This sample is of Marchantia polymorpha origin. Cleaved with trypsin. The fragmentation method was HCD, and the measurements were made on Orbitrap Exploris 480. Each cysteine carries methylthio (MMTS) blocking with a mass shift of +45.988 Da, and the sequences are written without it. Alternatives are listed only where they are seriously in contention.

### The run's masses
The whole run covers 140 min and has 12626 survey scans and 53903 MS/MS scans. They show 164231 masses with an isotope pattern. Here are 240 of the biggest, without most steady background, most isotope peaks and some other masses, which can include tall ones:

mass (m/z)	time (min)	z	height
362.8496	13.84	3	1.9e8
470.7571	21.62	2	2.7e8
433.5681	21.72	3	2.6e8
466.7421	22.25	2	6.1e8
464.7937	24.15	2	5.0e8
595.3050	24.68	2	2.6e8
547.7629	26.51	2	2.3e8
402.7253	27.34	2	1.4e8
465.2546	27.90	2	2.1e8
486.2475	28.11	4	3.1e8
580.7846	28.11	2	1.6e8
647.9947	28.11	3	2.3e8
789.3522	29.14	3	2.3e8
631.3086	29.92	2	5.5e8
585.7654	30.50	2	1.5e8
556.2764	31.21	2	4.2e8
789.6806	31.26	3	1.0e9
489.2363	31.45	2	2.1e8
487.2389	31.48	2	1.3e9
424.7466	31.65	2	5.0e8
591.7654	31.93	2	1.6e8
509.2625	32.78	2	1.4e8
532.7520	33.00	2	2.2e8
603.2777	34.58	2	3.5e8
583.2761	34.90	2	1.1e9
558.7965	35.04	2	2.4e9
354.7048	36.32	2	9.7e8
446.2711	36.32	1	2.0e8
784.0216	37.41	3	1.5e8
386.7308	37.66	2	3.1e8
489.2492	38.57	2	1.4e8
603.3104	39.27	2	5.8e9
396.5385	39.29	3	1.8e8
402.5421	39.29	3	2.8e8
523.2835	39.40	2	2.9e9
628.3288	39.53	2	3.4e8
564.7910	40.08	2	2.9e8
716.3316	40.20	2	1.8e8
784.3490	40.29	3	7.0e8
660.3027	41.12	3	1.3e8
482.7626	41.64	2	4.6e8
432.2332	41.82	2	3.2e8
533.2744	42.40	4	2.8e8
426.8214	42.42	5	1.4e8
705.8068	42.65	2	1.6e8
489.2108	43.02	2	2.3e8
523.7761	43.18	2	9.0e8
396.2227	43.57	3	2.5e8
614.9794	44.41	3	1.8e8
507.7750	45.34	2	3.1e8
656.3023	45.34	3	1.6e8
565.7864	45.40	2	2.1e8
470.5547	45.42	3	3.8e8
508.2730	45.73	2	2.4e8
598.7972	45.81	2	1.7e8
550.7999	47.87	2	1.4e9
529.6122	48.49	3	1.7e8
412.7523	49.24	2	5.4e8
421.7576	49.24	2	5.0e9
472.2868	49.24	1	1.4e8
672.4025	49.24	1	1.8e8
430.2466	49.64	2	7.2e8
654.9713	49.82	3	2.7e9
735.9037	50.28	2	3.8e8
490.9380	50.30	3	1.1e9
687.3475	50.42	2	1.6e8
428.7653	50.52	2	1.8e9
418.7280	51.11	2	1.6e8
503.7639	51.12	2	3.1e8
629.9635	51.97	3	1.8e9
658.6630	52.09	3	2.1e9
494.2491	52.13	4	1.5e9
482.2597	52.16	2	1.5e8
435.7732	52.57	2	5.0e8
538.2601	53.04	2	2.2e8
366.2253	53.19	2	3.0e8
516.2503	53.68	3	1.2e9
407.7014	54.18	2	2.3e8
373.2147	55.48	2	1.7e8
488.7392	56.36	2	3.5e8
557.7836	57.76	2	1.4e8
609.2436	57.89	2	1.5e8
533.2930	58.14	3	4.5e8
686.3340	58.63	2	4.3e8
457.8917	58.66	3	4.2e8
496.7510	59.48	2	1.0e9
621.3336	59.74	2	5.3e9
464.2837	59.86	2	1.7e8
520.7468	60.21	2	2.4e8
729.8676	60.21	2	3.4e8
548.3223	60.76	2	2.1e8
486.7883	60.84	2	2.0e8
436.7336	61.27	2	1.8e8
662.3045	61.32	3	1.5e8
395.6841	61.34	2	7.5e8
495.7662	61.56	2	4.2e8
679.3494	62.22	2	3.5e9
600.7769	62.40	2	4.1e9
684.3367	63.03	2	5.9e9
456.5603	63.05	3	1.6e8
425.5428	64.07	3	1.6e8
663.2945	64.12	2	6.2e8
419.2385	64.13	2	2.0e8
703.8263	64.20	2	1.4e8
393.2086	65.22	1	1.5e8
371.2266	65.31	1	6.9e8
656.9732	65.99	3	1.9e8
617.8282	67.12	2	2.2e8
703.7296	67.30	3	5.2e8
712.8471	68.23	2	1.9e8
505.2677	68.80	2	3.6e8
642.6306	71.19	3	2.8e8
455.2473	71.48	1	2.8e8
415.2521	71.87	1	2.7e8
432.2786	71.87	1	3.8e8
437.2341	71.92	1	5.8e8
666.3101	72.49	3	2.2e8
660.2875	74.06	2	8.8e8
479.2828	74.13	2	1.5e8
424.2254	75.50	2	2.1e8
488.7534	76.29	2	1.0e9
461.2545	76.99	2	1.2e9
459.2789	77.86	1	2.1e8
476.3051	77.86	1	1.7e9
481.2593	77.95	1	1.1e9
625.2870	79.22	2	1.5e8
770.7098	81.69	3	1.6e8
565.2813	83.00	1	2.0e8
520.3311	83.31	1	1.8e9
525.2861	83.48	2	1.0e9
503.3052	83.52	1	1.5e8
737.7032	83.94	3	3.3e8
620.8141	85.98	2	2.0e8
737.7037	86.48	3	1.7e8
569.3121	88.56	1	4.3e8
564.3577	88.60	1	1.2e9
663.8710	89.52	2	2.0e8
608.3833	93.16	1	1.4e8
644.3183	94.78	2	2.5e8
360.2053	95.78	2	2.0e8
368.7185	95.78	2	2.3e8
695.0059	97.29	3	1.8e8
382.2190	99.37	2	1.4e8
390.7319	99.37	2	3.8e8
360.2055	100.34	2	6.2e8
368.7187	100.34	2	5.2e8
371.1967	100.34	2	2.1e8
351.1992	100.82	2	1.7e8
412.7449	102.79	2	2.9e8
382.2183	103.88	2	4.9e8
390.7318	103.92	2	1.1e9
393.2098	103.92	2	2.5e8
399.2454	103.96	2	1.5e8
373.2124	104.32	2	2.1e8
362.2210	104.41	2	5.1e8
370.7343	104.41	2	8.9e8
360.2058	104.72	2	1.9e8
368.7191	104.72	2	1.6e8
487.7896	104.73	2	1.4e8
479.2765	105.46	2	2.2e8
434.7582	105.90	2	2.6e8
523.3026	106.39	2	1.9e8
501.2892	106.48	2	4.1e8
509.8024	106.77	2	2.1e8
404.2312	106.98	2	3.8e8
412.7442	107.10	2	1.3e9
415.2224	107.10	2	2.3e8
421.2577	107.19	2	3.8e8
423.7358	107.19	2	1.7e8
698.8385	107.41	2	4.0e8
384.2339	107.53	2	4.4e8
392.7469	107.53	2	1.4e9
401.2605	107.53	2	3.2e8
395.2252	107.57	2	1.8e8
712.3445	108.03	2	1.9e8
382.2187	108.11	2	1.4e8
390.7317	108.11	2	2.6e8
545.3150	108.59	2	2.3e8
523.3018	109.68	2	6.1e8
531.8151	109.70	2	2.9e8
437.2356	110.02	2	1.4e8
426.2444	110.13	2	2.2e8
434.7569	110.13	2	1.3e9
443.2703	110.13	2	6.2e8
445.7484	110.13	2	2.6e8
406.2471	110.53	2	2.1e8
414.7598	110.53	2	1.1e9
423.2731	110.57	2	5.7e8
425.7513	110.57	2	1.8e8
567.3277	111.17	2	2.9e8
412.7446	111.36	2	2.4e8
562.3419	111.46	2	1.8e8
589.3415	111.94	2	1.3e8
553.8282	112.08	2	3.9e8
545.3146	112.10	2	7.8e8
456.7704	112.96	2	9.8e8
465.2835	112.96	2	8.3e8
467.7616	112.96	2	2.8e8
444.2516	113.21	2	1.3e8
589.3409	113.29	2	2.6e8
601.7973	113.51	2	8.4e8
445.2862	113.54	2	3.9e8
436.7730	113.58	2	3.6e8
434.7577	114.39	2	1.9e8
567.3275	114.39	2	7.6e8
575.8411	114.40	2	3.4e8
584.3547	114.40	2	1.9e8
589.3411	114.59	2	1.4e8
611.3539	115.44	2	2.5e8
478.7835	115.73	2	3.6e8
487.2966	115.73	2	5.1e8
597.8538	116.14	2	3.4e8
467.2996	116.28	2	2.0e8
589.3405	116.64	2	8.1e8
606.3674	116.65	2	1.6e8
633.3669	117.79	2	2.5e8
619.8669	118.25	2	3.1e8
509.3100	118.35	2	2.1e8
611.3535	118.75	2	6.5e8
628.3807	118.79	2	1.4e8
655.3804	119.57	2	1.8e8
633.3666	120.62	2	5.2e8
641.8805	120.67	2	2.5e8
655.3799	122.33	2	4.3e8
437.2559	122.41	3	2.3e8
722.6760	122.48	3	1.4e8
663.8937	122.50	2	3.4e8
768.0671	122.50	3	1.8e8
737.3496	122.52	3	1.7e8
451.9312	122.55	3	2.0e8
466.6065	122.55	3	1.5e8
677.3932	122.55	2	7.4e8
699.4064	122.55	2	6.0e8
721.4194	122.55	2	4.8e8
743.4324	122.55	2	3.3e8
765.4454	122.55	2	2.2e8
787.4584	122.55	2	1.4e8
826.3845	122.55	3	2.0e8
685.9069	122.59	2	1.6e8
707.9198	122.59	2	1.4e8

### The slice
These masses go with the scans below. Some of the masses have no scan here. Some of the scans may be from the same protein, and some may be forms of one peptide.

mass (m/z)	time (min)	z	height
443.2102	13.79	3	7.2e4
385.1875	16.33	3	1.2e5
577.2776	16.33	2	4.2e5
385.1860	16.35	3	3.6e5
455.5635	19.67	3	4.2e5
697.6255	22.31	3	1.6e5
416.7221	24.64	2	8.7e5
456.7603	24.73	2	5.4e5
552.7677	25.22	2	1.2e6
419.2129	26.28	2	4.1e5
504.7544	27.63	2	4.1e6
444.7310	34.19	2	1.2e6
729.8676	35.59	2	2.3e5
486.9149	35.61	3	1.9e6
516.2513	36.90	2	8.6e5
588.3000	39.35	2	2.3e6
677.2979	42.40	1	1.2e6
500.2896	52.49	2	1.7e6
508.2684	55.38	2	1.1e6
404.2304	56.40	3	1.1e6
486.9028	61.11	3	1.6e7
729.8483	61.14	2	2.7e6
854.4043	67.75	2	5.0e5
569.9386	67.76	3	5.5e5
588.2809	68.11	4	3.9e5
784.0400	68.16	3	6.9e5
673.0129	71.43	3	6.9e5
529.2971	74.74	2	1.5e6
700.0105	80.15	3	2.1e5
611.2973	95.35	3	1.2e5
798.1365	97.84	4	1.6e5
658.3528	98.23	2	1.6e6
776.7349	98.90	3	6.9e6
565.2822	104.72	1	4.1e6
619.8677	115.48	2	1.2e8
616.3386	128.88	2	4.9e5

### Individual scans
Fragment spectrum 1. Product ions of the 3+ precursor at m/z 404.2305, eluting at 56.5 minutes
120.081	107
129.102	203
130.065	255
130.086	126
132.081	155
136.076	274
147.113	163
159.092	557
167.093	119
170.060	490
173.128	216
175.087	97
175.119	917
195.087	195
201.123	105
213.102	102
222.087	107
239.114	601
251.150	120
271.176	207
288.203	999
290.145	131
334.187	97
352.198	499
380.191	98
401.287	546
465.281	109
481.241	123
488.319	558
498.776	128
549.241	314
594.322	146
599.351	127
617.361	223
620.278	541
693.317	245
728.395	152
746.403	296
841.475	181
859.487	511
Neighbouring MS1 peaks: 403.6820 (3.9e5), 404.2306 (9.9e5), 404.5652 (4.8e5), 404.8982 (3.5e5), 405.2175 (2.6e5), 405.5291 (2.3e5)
Identified fragments: 288.203 y2 | 175.119 y1 | 239.114 int. TH | 488.319 y4 | 401.287 y3 | 859.487 y7 | 352.198 b3 | 746.403 y6 | 617.361 y5 | 173.128 int. SI-CO | 271.176 y2-NH3 | 841.475 y7-H2O | 728.395 y6-H2O | 594.322 b5 | 498.776 y8^2+ | 599.351 y5-H2O | 481.241 int. THLE | 251.150 int. HL | 465.281 b4 | 201.123 int. SI | 380.191 int. HLE | 334.187 b3-H2O
Potential peptides:
  LTHLEESIIR - 99%

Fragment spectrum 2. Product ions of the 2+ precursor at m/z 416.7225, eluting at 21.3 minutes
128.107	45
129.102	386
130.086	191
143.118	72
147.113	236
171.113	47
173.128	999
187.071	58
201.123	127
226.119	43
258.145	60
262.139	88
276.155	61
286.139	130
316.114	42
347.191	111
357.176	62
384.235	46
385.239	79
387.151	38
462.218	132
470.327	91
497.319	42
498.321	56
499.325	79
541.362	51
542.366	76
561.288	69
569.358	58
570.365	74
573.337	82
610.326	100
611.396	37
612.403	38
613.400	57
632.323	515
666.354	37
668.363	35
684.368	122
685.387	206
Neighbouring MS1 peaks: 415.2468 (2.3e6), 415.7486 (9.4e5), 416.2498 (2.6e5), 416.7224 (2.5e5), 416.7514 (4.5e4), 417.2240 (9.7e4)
Identified fragments: 173.128 a2 | 632.323 y6 | 129.102 y1-H2O | 147.113 y1 | 130.086 y1-NH3 | 462.218 y4 | 286.139 int. AVD | 201.123 b2 | 347.191 y3 | 143.118 int. VA-CO | 561.288 y5 | 357.176 int. AVDA | 276.155 y2 | 258.145 y2-H2O | 187.071 int. DA | 171.113 int. VA | 316.114 int. DAE
Potential peptides:
  TVAVDAEK - 98%

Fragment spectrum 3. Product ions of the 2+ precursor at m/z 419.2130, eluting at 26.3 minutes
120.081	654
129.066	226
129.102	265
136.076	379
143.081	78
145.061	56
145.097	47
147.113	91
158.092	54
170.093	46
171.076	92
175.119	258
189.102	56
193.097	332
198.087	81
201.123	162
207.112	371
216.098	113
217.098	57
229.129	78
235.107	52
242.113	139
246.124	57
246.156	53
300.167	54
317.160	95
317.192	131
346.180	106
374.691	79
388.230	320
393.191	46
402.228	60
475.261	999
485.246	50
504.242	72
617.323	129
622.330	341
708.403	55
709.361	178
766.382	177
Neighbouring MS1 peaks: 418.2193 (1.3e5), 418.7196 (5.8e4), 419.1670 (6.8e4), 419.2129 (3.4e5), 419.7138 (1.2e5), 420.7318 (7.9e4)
Identified fragments: 475.261 y5 | 120.081 immonium F | 207.112 int. SF-CO | 622.330 y6 | 388.230 y4 | 175.119 y1 | 129.066 b2 | 709.361 y7 | 766.382 y8 | 317.192 y3 | 216.098 b3 | 346.180 y7-H2O^2+ | 198.087 b3-H2O | 374.691 y8-H2O^2+ | 229.129 y2-NH3 | 143.081 int. AA | 217.098 int. SF-H2O | 145.061 int. GS | 300.167 y3-NH3 | 158.092 y1-NH3 | 246.156 y2 | 235.107 int. SF
Potential peptides:
  AGSFSAAAR - 99%

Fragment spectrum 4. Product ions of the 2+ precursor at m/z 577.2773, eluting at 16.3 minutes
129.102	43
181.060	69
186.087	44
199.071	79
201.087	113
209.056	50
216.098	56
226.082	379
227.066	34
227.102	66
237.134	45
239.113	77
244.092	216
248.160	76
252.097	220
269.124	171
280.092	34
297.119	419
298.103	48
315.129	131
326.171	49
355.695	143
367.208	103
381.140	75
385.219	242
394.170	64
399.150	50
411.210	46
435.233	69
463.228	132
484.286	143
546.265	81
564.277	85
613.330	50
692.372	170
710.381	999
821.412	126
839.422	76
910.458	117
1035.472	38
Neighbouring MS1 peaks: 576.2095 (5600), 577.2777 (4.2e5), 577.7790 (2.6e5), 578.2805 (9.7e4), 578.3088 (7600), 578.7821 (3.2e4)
Identified fragments: 710.381 y6 | 297.119 b3-H2O | 226.082 b2-H2O | 385.219 y3 | 244.092 b2 | 692.372 y6-H2O | 484.286 y4 | 355.695 y6^2+ | 463.228 int. PEVH | 315.129 b3 | 821.412 y7-H2O | 910.458 y8 | 201.087 int. AE | 367.208 y3-H2O | 564.277 int. PEVHT | 239.113 int. HT | 839.422 y7 | 248.160 y2 | 227.102 int. EP | 216.098 a2 | 613.330 y5 | 326.171 int. PEV | 298.103 b3-NH3 | 411.210 y7-H2O^2+ | 237.134 int. VH | 186.087 int. NA | 129.102 y1-H2O | 227.066 b2-NH3
Potential peptides:
  ENAEPEVHTK - 99%

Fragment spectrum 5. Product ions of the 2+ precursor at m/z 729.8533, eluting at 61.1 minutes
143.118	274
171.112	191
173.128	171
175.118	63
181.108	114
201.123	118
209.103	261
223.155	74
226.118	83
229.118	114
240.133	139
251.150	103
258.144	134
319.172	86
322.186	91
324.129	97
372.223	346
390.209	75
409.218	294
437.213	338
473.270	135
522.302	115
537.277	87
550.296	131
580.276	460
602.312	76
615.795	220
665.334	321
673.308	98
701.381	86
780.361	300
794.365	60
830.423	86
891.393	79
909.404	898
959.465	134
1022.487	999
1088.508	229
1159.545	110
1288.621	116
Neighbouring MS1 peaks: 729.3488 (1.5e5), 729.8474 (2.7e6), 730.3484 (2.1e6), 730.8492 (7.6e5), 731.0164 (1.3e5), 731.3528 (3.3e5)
Identified fragments: 1022.487 y9 | 909.404 y8 | 580.276 y10^2+ | 437.213 b4 | 665.334 y6 | 780.361 y7 | 409.218 a4 | 209.103 int. AH | 615.795 y11^2+ | 550.296 b5 | 201.123 a2 | 522.302 a5 | 229.118 b2 | 181.108 int. AH-CO | 1159.545 y10 | 251.150 int. HL | 673.308 y12^2+ | 324.129 int. DAH | 322.186 int. AHL | 537.277 y5 | 319.172 y3 | 891.393 y8-H2O | 390.209 y4 | 223.155 int. HL-CO | 175.118 y1 | 794.365 b7
Potential peptides:
  LDAHLEDQFASGR - 99%
Apparently also in the isolation window: AVSIEEEVETPQK, charge 2, m/z 729.87; its peaks: 171.112 b2 | 258.144 b3 | 372.223 y3 | 473.270 y4 | 602.312 y5 | 701.381 y6 | 830.423 y7 | 959.465 y8 | 1088.508 y9 | 1288.621 y11

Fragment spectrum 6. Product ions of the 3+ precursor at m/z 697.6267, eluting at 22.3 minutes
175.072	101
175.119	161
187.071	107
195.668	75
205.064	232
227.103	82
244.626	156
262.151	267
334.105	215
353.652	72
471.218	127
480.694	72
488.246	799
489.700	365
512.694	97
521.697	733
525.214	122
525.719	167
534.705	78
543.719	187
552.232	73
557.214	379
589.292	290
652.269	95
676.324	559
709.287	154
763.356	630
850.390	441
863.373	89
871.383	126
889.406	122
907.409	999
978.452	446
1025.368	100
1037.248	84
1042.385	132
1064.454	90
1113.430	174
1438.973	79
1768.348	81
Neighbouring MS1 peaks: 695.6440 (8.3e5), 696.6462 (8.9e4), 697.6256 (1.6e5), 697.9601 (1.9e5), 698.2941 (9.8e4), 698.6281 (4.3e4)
Identified fragments: 907.409 y9 | 488.246 y4 | 521.697 b9^2+ | 763.356 y7 | 676.324 y6 | 978.452 y10 | 850.390 y8 | 557.214 b10^2+ | 589.292 y5 | 262.151 y2 | 205.064 b2 | 334.105 b3 | 1113.430 b10 | 175.119 y1 | 244.626 y4^2+ | 1042.385 b9 | 471.218 y4-NH3 | 889.406 y9-H2O | 187.071 int. GE | 175.072 int. SS | 1025.368 b9-NH3 | 512.694 b9-H2O^2+ | 227.103 int. PE
Potential peptides:
  M[Oxidation]GEVNHDQDAAGSSSTPESR - 99%

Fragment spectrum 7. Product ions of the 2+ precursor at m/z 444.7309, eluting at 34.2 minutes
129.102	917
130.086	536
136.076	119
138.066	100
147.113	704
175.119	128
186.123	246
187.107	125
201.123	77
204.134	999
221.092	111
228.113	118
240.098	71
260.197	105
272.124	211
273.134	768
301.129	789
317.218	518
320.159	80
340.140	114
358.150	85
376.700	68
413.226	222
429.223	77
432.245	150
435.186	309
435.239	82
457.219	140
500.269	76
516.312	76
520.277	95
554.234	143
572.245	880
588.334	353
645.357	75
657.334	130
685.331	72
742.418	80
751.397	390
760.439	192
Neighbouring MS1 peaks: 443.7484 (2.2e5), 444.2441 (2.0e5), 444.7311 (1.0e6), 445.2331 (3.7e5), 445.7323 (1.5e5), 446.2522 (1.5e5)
Identified fragments: 204.134 y2 | 129.102 y1-H2O | 572.245 b5 | 301.129 b2 | 273.134 a2 | 147.113 y1 | 130.086 y1-NH3 | 317.218 y3 | 751.397 y7 | 588.334 y6 | 435.186 int. YGVD | 186.123 y2-H2O | 272.124 int. GVD | 432.245 y4 | 554.234 b5-H2O | 457.219 b4 | 657.334 a6 | 187.107 y2-NH3 | 136.076 immonium Y | 340.140 b3-H2O | 221.092 int. YG | 358.150 b3 | 320.159 int. YGV | 429.223 a4 | 685.331 b6
Potential peptides:
  HYGVDIGK - 99%

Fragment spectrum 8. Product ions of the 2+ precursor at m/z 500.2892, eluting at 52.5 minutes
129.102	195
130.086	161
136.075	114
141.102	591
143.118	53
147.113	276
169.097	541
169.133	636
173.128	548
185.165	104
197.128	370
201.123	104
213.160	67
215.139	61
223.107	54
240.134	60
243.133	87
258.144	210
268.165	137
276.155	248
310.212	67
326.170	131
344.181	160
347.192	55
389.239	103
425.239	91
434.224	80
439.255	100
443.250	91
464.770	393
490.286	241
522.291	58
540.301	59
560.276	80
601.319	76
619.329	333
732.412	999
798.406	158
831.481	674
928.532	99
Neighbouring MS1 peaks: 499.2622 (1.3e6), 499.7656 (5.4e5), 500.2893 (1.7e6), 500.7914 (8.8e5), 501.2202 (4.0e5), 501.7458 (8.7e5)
Identified fragments: 732.412 y6 | 831.481 y7 | 169.133 int. PV-CO | 141.102 a2 | 169.097 b2 | 464.770 y8^2+ | 197.128 int. PV | 619.329 y5 | 147.113 y1 | 276.155 y2 | 490.286 y4 | 258.144 y2-H2O | 129.102 y1-H2O | 130.086 y1-NH3 | 344.181 int. IET | 268.165 b3 | 326.170 int. IET-H2O | 185.165 int. VI-CO | 389.239 y3 | 439.255 int. PVIE | 928.532 y8 | 443.250 int. VIET | 243.133 int. IE | 601.319 y5-H2O | 213.160 int. VI | 310.212 int. PVI | 215.139 int. TI | 540.301 int. PVIET
Potential peptides:
  APVIETIEK - 99%

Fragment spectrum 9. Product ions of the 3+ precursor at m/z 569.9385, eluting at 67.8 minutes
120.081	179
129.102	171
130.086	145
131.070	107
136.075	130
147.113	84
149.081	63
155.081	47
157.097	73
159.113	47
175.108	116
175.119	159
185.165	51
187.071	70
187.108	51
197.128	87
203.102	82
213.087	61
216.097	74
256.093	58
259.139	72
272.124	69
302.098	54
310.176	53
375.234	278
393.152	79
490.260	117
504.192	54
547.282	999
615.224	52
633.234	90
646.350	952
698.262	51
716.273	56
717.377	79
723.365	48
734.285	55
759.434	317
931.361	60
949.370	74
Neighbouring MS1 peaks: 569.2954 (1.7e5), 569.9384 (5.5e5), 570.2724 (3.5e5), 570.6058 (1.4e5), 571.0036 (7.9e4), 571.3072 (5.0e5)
Identified fragments: 547.282 y5 | 646.350 y6 | 759.434 y7 | 375.234 y3 | 129.102 int. VG-CO | 175.119 y1 | 490.260 y4 | 175.108 a2 | 633.234 b6 | 203.102 b2 | 216.097 int. SQ | 949.370 b9 | 157.097 int. VG | 259.139 y2-NH3 | 187.071 int. GE | 272.124 int. VGD | 931.361 b9-H2O | 716.273 b7-H2O | 734.285 b7 | 504.192 b5 | 302.098 int. DGE | 615.224 b6-H2O
Potential peptides:
  TTDGEETSQIVGDVTR - 99%

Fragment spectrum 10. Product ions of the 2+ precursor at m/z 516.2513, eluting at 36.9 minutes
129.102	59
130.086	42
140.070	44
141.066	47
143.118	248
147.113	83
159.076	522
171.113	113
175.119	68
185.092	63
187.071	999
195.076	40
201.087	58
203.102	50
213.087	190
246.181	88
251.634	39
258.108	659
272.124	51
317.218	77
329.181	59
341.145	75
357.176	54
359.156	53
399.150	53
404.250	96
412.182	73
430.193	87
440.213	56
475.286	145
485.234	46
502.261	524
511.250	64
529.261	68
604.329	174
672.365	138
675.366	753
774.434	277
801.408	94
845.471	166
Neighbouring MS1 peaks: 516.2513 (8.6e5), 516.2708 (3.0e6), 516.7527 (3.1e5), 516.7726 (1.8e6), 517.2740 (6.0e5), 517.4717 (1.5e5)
Identified fragments: 502.261 y4 | 213.087 b2-H2O | 672.365 y6 | 801.408 y7 | 175.119 y1 | 399.150 b4-H2O | 203.102 a2 | 485.234 y4-NH3 | 251.634 y4^2+
Potential peptides:
  ETEGIPTER - 99%
Apparently also in the isolation window: DAAVAEASAVK, charge 2, m/z 516.27; its peaks: 147.113 y1 | 187.071 b2 | 246.181 y2 | 258.108 b3 | 317.218 y3 | 357.176 b4 | 404.250 y4 | 475.286 y5 | 604.329 y6 | 675.366 y7 | 774.434 y8 | 845.471 y9

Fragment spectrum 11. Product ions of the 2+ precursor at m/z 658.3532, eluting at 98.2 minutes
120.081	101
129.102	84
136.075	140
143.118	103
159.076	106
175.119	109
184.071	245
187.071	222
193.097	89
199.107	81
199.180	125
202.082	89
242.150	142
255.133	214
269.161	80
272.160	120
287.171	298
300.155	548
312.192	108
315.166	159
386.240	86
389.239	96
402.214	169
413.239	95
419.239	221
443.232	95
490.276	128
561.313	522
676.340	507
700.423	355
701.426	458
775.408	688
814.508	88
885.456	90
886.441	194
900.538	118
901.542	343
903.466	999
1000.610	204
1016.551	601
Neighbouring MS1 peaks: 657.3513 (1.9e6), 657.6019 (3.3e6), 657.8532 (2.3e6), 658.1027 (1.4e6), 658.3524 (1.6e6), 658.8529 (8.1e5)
Identified fragments: 903.466 y8 | 775.408 y7 | 1016.551 y9 | 300.155 b3 | 561.313 y5 | 676.340 y6 | 187.071 b2 | 419.239 y3 | 886.441 y8-NH3 | 402.214 y3-NH3 | 242.150 int. IQ | 490.276 y4 | 272.160 a3 | 175.119 y1 | 159.076 a2 | 120.081 immonium F | 443.232 y8-H2O^2+ | 413.239 b4 | 885.456 y8-H2O
Potential peptides:
  N[Deamidated]AIIQVDAAPFR - 98%

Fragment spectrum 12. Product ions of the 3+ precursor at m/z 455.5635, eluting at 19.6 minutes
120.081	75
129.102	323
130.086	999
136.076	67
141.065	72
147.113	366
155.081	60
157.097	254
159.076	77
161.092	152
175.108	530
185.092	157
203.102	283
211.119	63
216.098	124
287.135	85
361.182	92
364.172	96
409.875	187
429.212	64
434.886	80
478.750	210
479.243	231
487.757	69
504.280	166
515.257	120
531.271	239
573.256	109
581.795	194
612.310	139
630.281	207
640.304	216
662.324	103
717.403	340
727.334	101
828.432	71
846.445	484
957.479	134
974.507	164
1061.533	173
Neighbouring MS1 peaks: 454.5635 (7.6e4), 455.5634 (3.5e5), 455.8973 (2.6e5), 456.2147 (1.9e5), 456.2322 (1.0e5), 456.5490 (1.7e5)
Identified fragments: 130.086 y1-NH3 | 175.108 a2 | 846.445 y7 | 147.113 y1 | 717.403 y6 | 129.102 y1-H2O | 203.102 b2 | 531.271 y9^2+ | 479.243 y8-NH3^2+ | 478.750 y8-H2O^2+ | 581.795 y10^2+ | 1061.533 y9 | 504.280 y4 | 974.507 y8 | 185.092 b2-H2O | 957.479 y8-NH3 | 216.098 int. SQ | 828.432 y7-H2O | 487.757 y8^2+ | 136.076 immonium Y
Potential peptides:
  TTTSQEGRPPYK - 99%

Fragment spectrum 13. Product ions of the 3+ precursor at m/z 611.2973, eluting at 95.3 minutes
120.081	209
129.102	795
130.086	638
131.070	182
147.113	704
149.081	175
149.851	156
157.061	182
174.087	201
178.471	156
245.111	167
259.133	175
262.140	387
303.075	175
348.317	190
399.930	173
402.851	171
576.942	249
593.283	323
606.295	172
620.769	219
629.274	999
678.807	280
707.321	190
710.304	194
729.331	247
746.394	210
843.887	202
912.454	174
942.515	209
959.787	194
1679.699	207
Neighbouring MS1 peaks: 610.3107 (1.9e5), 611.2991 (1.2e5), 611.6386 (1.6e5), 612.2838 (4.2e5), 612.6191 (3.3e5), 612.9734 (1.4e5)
Identified fragments: no ion series assigned
Potential peptides: unknown

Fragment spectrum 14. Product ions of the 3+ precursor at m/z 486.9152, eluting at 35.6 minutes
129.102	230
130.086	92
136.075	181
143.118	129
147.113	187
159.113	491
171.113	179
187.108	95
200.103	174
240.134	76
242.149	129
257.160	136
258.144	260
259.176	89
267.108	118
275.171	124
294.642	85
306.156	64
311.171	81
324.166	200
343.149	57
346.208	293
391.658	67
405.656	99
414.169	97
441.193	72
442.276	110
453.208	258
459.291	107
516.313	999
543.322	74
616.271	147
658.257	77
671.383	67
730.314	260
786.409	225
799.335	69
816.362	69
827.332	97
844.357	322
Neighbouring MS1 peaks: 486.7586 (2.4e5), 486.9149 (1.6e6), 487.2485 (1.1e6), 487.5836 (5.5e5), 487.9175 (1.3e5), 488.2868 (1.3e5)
Identified fragments: 516.313 y5 | 159.113 a2 | 844.357 b7 | 346.208 y3 | 258.144 y2-NH3 | 730.314 b6 | 453.208 b4 | 129.102 y1-H2O | 324.166 b3 | 147.113 y1 | 136.075 immonium Y | 171.113 int. GL | 200.103 int. AQ | 616.271 b5 | 257.160 y2-H2O | 242.149 int. GLA | 143.118 int. GL-CO | 275.171 y2 | 267.108 int. HE | 459.291 y4 | 414.169 b7-NH3^2+ | 827.332 b7-NH3 | 187.108 b2 | 130.086 y1-NH3 | 816.362 a7 | 306.156 b3-H2O
Potential peptides:
  SVHEYNNVGLAQK - 99%

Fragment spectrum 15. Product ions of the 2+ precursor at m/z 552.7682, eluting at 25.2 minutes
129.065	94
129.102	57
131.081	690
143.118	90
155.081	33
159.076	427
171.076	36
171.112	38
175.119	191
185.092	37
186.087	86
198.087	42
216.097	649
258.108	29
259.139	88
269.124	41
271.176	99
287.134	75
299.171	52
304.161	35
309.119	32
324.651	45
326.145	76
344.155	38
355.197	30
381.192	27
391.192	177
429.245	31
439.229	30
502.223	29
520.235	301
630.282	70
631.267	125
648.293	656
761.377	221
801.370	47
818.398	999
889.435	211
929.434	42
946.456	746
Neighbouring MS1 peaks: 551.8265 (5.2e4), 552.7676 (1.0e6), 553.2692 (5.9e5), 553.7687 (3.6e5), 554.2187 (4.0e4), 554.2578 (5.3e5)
Identified fragments: 818.398 y7 | 946.456 y9 | 131.081 a2 | 648.293 y5 | 216.097 b3 | 159.076 b2 | 520.235 y4 | 761.377 y6 | 889.435 y8 | 175.119 y1 | 391.192 y3 | 631.267 y5-NH3 | 129.065 int. AG | 143.118 int. GL-CO | 259.139 a4 | 186.087 int. GAG | 326.145 b5-H2O | 287.134 b4 | 630.282 y5-H2O | 299.171 int. GLQ | 801.370 b9 | 324.651 y5^2+ | 198.087 b3-H2O | 929.434 y9-NH3 | 269.124 b4-H2O | 344.155 b5 | 171.112 int. GL | 304.161 y2 | 439.229 b6-H2O | 258.108 int. QE | 502.223 y4-H2O | 381.192 y6^2+
Potential peptides:
  SAGAGLQESER - 99%

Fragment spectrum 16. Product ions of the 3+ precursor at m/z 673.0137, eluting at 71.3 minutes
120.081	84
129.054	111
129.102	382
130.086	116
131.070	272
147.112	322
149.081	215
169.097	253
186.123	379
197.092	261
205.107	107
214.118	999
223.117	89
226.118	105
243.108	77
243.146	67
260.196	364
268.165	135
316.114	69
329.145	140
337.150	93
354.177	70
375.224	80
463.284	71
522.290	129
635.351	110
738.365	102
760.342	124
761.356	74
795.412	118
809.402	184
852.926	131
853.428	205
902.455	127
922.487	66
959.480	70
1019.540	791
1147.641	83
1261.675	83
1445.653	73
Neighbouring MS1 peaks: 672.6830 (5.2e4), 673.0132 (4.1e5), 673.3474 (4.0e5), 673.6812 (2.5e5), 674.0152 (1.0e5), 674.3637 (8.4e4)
Identified fragments: 214.118 b2 | 1019.540 y9 | 129.102 y1-H2O | 186.123 a2 | 260.196 y2 | 147.112 y1 | 197.092 b2-NH3 | 853.428 y15^2+ isotope | 809.402 y7 | 329.145 int. NVD | 852.926 y15^2+ | 522.290 y4 | 902.455 y16^2+ | 795.412 y14^2+ | 130.086 y1-NH3 | 738.365 y6 | 120.081 immonium F | 1147.641 y10 | 1261.675 y11 | 375.224 y3 | 243.108 int. QN | 959.480 y17^2+ | 316.114 int. DAE | 243.146 int. NK | 922.487 y8
Potential peptides:
  VNVDAEQNKPLASEFDIK - 99%

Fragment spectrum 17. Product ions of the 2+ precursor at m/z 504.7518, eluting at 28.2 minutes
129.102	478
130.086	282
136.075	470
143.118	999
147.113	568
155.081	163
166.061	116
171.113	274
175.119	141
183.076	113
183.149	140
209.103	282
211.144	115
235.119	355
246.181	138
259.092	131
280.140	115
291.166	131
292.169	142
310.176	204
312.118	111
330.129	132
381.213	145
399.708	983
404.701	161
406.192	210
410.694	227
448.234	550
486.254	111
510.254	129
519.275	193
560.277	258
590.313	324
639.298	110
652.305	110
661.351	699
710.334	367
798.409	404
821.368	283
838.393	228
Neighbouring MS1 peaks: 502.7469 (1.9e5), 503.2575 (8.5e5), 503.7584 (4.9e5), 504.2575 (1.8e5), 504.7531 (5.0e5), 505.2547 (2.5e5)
Identified fragments: 143.118 a2 | 147.113 y1 | 129.102 y1-H2O | 136.075 immonium Y | 710.334 y6 | 821.368 y7-NH3 | 130.086 y1-NH3 | 171.113 b2 | 838.393 y7 | 410.694 y7-H2O^2+ | 310.176 y2 | 381.213 y3 | 330.129 int. AEE | 510.254 y4 | 312.118 int. AEE-H2O | 639.298 y5
Potential peptides:
  AVQAEEAYK - 99%
Apparently also in the isolation window: LPHAAIGSDK, charge 2, m/z 504.78; its peaks: 211.144 b2 | 406.192 y4 | 519.275 y5 | 590.313 y6 | 661.351 y7 | 798.409 y8

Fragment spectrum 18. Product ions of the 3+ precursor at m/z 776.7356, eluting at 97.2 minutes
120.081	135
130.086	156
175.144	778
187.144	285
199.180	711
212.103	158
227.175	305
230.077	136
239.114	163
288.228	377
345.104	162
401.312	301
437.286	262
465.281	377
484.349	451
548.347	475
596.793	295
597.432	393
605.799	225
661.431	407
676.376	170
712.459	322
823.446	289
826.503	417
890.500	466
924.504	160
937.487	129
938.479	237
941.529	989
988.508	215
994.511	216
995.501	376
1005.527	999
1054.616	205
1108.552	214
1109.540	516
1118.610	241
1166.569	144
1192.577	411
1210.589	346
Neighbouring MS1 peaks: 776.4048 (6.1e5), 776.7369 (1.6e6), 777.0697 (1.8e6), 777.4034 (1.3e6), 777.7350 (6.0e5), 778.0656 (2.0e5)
Identified fragments: no ion series assigned
Potential peptides: none found

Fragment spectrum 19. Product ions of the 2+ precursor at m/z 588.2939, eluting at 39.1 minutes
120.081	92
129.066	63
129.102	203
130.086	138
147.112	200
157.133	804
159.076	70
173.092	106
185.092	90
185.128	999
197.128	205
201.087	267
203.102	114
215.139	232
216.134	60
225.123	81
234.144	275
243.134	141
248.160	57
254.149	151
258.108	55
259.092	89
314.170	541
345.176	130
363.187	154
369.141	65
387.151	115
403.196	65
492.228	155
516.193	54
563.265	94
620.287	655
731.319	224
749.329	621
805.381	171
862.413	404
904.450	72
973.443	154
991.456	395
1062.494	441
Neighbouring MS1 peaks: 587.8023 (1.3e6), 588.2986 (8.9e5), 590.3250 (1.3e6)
Identified fragments: 185.128 b2 | 157.133 a2 | 620.287 y6 | 749.329 y7 | 314.170 b3 | 1062.494 y10 | 862.413 y8 | 991.456 y9 | 234.144 y2 | 201.087 int. AE | 215.139 int. EI-CO | 731.319 y7-H2O | 129.102 y1-H2O | 147.112 y1 | 492.228 y4 | 973.443 y9-H2O | 363.187 y3 | 243.134 int. EI | 130.086 y1-NH3 | 345.176 y3-H2O | 387.151 int. EGAE | 173.092 int. AE-CO | 563.265 y5 | 259.092 int. EE | 225.123 int. EI-H2O | 129.066 int. GA | 216.134 y2-H2O | 258.108 int. EGA
Potential peptides:
  IAEIEGAEESK - 99%

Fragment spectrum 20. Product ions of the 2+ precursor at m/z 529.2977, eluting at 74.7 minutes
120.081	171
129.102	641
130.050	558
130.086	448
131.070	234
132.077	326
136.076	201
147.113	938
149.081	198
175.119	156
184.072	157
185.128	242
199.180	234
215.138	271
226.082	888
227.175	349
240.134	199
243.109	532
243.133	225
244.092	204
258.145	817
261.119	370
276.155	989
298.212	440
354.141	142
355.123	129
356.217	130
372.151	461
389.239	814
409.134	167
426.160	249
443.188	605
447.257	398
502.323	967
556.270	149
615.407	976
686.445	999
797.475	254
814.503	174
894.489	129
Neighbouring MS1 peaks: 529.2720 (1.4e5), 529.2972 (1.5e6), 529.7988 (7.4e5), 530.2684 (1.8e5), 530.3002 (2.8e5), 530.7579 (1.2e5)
Identified fragments: 686.445 y6 | 276.155 y2 | 615.407 y5 | 502.323 y4 | 147.113 y1 | 226.082 b2-H2O | 258.145 y2-H2O | 389.239 y3 | 129.102 y1-H2O | 443.188 b4 | 130.050 b1 | 243.109 int. NQ | 372.151 b3 | 130.086 y1-NH3 | 298.212 int. ALL | 227.175 int. LL | 215.138 int. IE-CO | 797.475 y7-NH3 | 426.160 b4-NH3 | 185.128 int. AL | 199.180 int. LL-CO | 243.133 int. IE | 244.092 b2 | 814.503 y7 | 556.270 b5 | 354.141 b3-H2O | 356.217 int. LIE | 355.123 b3-NH3
Potential peptides:
  [Acetyl]-SNQALLIEK - 99%

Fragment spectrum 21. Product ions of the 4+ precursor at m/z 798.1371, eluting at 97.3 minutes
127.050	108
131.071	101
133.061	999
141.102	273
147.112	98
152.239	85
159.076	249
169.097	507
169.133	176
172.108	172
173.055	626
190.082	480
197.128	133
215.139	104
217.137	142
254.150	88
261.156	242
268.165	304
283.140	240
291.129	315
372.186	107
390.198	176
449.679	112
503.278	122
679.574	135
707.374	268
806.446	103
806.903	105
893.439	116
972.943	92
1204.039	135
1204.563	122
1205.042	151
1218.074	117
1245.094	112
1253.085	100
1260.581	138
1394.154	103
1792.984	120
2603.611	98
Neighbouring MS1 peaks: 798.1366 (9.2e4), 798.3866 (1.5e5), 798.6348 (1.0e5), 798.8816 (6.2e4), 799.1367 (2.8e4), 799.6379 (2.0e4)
Identified fragments: no ion series assigned
Potential peptides: no reliable match

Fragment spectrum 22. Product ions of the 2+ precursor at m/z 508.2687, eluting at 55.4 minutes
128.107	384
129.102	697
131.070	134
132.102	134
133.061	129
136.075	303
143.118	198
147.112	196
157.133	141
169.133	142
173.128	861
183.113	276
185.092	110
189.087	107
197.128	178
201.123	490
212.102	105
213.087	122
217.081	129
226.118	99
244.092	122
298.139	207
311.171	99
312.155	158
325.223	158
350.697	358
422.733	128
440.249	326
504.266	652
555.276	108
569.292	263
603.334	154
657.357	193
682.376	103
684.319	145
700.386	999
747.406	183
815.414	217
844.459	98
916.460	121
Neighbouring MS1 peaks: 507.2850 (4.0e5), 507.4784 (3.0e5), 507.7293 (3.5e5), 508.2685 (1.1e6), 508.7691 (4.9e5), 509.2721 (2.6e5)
Identified fragments: 700.386 y6 | 173.128 a2 | 504.266 y4 | 201.123 b2 | 350.697 y6^2+ | 440.249 int. DPVK | 183.113 b2-H2O | 569.292 int. PVKDE | 815.414 y7 | 298.139 b3-H2O | 197.128 int. PV | 325.223 int. PVK | 312.155 int. DPV | 603.334 y5 | 169.133 int. PV-CO | 132.102 y1 | 217.081 int. TD | 213.087 int. DP | 916.460 y8 | 185.092 int. DP-CO | 189.087 int. TD-CO | 682.376 y6-H2O
Potential peptides:
  VTDPVKDEL - 99%

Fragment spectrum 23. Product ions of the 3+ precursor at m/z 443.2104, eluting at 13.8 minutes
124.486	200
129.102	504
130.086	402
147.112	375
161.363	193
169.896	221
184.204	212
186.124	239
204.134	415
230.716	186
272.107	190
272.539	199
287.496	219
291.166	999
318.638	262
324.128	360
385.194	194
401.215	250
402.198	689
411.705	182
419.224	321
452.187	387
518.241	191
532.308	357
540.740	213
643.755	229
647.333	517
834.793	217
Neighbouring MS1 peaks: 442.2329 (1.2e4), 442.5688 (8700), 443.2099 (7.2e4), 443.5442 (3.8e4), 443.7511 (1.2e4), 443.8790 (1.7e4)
Identified fragments: 291.166 y3 | 402.198 y4-NH3 | 647.333 y6 | 129.102 y1-H2O | 204.134 y2 | 130.086 y1-NH3 | 452.187 b4 | 147.112 y1 | 324.128 b3 | 532.308 y5 | 419.224 y4 | 401.215 y4-H2O | 186.124 y2-H2O
Potential peptides:
  GEHQQTDLQSGK - 99%

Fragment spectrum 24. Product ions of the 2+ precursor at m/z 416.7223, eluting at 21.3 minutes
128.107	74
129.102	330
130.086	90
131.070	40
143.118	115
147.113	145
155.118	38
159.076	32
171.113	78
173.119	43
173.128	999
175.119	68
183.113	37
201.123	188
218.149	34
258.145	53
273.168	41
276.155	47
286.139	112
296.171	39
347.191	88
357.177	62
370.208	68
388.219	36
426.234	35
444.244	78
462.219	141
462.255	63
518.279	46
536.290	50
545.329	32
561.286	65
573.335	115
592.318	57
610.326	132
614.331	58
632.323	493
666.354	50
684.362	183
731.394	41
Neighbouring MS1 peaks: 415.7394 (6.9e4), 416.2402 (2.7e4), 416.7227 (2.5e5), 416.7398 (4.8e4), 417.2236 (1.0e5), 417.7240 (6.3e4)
Same precursor as scan 2 and at about the same time. Shared peaks include scan 2's b2, y1, y2, y3, y4, y5 and y6.
Identified fragments: 173.128 a2 | 632.323 y6 | 129.102 y1-H2O | 201.123 b2 | 147.113 y1 | 462.219 y4 | 143.118 int. VA-CO | 286.139 int. AVD | 130.086 y1-NH3 | 347.191 y3 | 171.113 int. VA | 561.286 y5 | 357.177 int. AVDA | 258.145 y2-H2O | 276.155 y2 | 731.394 y7 | 183.113 b2-H2O
Potential peptides:
  TVAVDAEK - 99%

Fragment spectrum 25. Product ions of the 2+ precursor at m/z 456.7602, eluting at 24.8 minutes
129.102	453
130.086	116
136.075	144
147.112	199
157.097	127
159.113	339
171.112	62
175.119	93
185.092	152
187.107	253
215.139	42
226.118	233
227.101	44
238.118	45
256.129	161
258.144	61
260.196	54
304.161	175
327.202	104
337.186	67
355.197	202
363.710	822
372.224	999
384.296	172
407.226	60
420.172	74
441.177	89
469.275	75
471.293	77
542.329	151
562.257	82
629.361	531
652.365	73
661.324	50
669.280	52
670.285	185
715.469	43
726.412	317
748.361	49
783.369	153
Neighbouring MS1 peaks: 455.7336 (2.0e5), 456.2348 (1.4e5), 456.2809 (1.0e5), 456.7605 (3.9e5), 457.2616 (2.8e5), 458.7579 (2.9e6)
Identified fragments: 372.224 y3 | 363.710 y7^2+ | 629.361 y6 | 129.102 y1-H2O | 159.113 a2 | 726.412 y7 | 187.107 b2 | 226.118 int. PQ | 355.197 y3-NH3 | 147.112 y1 | 256.129 int. PSA | 185.092 int. SP | 542.329 y5 | 157.097 int. SP-CO | 130.086 y1-NH3 | 471.293 y4 | 171.112 int. AV | 258.144 y2-NH3 | 407.226 y8^2+ | 238.118 int. PSA-H2O
Potential peptides:
  VSPSAVPQK - 99%

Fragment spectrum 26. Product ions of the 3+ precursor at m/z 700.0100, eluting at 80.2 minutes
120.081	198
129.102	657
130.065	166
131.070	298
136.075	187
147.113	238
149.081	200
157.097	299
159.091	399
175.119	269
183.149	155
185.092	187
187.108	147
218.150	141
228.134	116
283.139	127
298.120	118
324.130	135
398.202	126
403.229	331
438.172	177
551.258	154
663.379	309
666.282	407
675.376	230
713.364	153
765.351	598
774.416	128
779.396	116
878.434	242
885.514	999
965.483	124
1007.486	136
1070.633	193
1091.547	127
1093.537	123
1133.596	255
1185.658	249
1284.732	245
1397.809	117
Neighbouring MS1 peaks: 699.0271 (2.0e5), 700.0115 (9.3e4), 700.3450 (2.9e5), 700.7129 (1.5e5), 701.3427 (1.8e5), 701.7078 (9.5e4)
Identified fragments: no ion series assigned
Potential peptides: no reliable match

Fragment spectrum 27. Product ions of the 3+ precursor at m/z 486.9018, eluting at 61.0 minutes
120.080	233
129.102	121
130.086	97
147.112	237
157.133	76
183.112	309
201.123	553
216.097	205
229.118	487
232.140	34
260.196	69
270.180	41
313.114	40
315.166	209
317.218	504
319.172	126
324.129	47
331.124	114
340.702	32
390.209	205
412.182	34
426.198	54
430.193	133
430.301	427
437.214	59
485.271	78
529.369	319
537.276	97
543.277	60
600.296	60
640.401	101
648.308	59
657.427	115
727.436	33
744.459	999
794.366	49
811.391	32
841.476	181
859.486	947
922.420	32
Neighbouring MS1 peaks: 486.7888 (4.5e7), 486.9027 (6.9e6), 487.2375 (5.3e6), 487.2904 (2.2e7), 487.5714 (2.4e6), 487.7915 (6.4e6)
Same neutral mass as scan 5, at another charge and at about the same time. Shared peaks include that scan's b2, b4, b7, y3, y4 and y5.
Identified fragments: 201.123 a2 | 229.118 b2 | 120.080 immonium F | 216.097 int. ASG | 390.209 y4 | 319.172 y3 | 537.276 y5 | 437.214 b4 | 648.308 y6-NH3 | 794.366 b7 | 324.129 int. DAH | 232.140 y2 | 922.420 b8
Potential peptides:
  LDAHLEDQFASGR - 99%
Apparently also in the isolation window: LDSQVIGLK, charge 2, m/z 486.79; its peaks: 147.112 y1 | 260.196 y2 | 317.218 y3 | 430.301 y4 | 529.369 y5 | 543.277 b5 | 657.427 y6 | 744.459 y7 | 859.486 y8

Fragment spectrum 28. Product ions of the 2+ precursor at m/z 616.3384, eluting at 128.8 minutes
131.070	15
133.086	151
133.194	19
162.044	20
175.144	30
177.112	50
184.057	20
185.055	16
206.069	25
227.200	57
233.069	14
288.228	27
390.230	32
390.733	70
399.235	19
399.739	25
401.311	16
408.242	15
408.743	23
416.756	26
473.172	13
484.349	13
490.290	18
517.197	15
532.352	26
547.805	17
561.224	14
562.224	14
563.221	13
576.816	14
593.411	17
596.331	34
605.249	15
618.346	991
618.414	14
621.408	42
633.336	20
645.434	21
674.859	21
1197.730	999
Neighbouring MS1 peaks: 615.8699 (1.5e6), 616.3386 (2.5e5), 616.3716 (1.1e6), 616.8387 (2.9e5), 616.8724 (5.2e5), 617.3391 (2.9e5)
Identified fragments: no ion series assigned
Potential peptides: no peptide assigned

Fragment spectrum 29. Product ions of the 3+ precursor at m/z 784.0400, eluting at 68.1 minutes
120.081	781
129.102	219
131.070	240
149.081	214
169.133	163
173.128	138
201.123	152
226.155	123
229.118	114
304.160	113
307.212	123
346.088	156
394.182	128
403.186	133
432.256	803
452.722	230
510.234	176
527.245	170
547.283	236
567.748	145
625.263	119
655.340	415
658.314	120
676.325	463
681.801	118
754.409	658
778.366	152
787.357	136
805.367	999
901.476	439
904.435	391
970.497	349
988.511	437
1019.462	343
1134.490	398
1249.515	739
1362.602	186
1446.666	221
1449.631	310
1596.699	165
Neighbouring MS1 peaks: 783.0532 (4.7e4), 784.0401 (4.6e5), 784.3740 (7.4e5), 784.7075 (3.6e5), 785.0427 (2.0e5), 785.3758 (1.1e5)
Identified fragments: 805.367 y6 | 432.256 y3 | 120.081 immonium F | 1249.515 y10 | 754.409 b7 | 676.325 y5 | 901.476 b8 | 988.511 b9 | 655.340 b6 | 1134.490 y9 | 904.435 y7 | 970.497 b9-H2O | 1019.462 y8 | 1449.631 y12 | 547.283 y4 | 452.722 y7^2+ | 1446.666 b13 | 1362.602 y11 | 510.234 y8^2+ | 527.245 int. PVNTD | 1596.699 y13 | 346.088 int. DDD | 201.123 int. SL | 778.366 parent-NH3^3+ | 567.748 y9^2+ | 173.128 int. SL-CO | 787.357 y6-H2O | 403.186 y6^2+ | 394.182 y6-H2O^2+ | 307.212 b3-H2O | 226.155 b2 | 658.314 y5-H2O | 625.263 y10^2+ | 681.801 y11^2+ | 229.118 int. LD | 304.160 y2
Potential peptides:
  KPVNTDVFSLDDDVEEDKRE - 99%

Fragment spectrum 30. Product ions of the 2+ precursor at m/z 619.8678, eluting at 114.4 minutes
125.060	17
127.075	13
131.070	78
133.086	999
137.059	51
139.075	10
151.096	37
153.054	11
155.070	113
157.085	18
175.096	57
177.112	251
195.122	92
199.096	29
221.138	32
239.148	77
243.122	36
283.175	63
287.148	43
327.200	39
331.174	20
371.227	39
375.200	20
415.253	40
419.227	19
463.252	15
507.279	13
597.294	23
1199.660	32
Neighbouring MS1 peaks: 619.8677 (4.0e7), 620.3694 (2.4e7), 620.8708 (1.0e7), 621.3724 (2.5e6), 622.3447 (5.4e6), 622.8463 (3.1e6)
Identified fragments: no ion series assigned
Potential peptides: unidentified

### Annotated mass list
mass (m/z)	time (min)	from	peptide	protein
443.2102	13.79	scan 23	GEHQQTDLQSGK	SBP-type domain-containing protein (A0A176VGP9)
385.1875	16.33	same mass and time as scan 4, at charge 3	ENAEPEVHTK	Uncharacterized protein (A0A176VQ56)
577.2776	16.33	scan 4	ENAEPEVHTK	Uncharacterized protein (A0A176VQ56)
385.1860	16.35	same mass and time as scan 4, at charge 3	ENAEPEVHTK	Uncharacterized protein (A0A176VQ56)
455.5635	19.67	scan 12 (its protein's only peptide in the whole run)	TTTSQEGRPPYK	Sodium/hydrogen exchanger (A0AAF6ART4) (rests on one peptide)
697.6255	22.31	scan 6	M[Oxidation]GEVNHDQDAAGSSSTPESR	LAA1-like C-terminal TPR repeats domain-containing protein (A0AAF6BC48)
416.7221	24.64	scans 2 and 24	TVAVDAEK	GOST seven transmembrane domain-containing protein (A0AAF6AQS4)
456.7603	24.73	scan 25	VSPSAVPQK	SBP-type domain-containing protein (A0A176VGP9)
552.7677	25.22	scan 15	SAGAGLQESER	LAA1-like C-terminal TPR repeats domain-containing protein (A0AAF6BC48)
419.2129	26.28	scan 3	AGSFSAAAR	Large ribosomal subunit protein uL15/eL18 domain-containing protein (A0A176WPF5)
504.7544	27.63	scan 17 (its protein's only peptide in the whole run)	AVQAEEAYK	RAB6-interacting golgin (A0A176VN67) (rests on one peptide)
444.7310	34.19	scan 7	HYGVDIGK	40S ribosomal protein S8 (A0A176VVF4)
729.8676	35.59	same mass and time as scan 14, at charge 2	SVHEYNNVGLAQK	GOST seven transmembrane domain-containing protein (A0AAF6AQS4)
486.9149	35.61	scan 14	SVHEYNNVGLAQK	GOST seven transmembrane domain-containing protein (A0AAF6AQS4)
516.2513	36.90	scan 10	ETEGIPTER	Uncharacterized protein (A0A176VQ56)
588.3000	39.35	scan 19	IAEIEGAEESK	CNH domain-containing protein (A0A176VFR1)
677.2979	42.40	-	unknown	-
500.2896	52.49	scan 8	APVIETIEK	Protein disulfide-isomerase (A0AAF6B162)
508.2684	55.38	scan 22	VTDPVKDEL	Protein disulfide-isomerase (A0AAF6B162)
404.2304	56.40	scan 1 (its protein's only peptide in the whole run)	LTHLEESIIR	NOT2/NOT3/NOT5 C-terminal domain-containing protein (A0A176WQA9) (rests on one peptide)
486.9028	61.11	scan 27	LDAHLEDQFASGR	40S ribosomal protein S8 (A0A176VVF4)
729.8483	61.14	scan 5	LDAHLEDQFASGR	40S ribosomal protein S8 (A0A176VVF4)
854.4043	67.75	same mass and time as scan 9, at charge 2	TTDGEETSQIVGDVTR	Uncharacterized protein (A0A176VQ56)
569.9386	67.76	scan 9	TTDGEETSQIVGDVTR	Uncharacterized protein (A0A176VQ56)
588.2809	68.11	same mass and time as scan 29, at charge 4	KPVNTDVFSLDDDVEEDKRE	GOST seven transmembrane domain-containing protein (A0AAF6AQS4)
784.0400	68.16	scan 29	KPVNTDVFSLDDDVEEDKRE	GOST seven transmembrane domain-containing protein (A0AAF6AQS4)
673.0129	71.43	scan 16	VNVDAEQNKPLASEFDIK	Protein disulfide-isomerase (A0AAF6B162)
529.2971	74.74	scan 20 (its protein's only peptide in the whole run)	[Acetyl]-SNQALLIEK	PLAC8 family protein (A0AAF6AWF3) (rests on one peptide)
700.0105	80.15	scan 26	unknown	-
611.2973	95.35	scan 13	unknown	-
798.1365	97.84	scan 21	unknown	-
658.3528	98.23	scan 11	N[Deamidated]AIIQVDAAPFR	40S ribosomal protein S8 (A0A176VVF4)
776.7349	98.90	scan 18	unknown	-
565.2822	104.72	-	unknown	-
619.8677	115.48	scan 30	likely an ethoxylated polymer, in a series with steps of C2H4O	-
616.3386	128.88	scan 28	unknown	-

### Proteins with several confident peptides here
- Scans 2, 14, 24 and 29: 3 peptides of GOST seven transmembrane domain-containing protein (Mp_1g16300, A0AAF6AQS4). These scans cover residues 25-37, 488-495 and 502-521 of its 521 residues.
- Scans 4, 9 and 10: 3 peptides of Uncharacterized protein (AXG93_2381s1380, A0A176VQ56). These scans cover residues 3851-3859, 3943-3958 and 4058-4067 of its 4266 residues.
- Scans 5, 7, 11 and 27: 3 peptides of 40S ribosomal protein S8 (AXG93_4343s1180, A0A176VVF4). These scans cover residues 100-111, 117-124 and 163-175 of its 219 residues.
- Scans 6 and 15: 2 peptides of LAA1-like C-terminal TPR repeats domain-containing protein (Mp_4g20870, A0AAF6BC48). These scans cover residues 1130-1140 and 2122-2141 of its 2295 residues.
- Scans 8, 16 and 22: 3 peptides of Protein disulfide-isomerase (Mp_3g15650, A0AAF6B162). These scans cover residues 95-112 and 511-528 of its 528 residues.
- Scans 23 and 25: 2 peptides of SBP-type domain-containing protein (AXG93_4794s1130, A0A176VGP9). These scans cover residues 480-500 of its 1190 residues.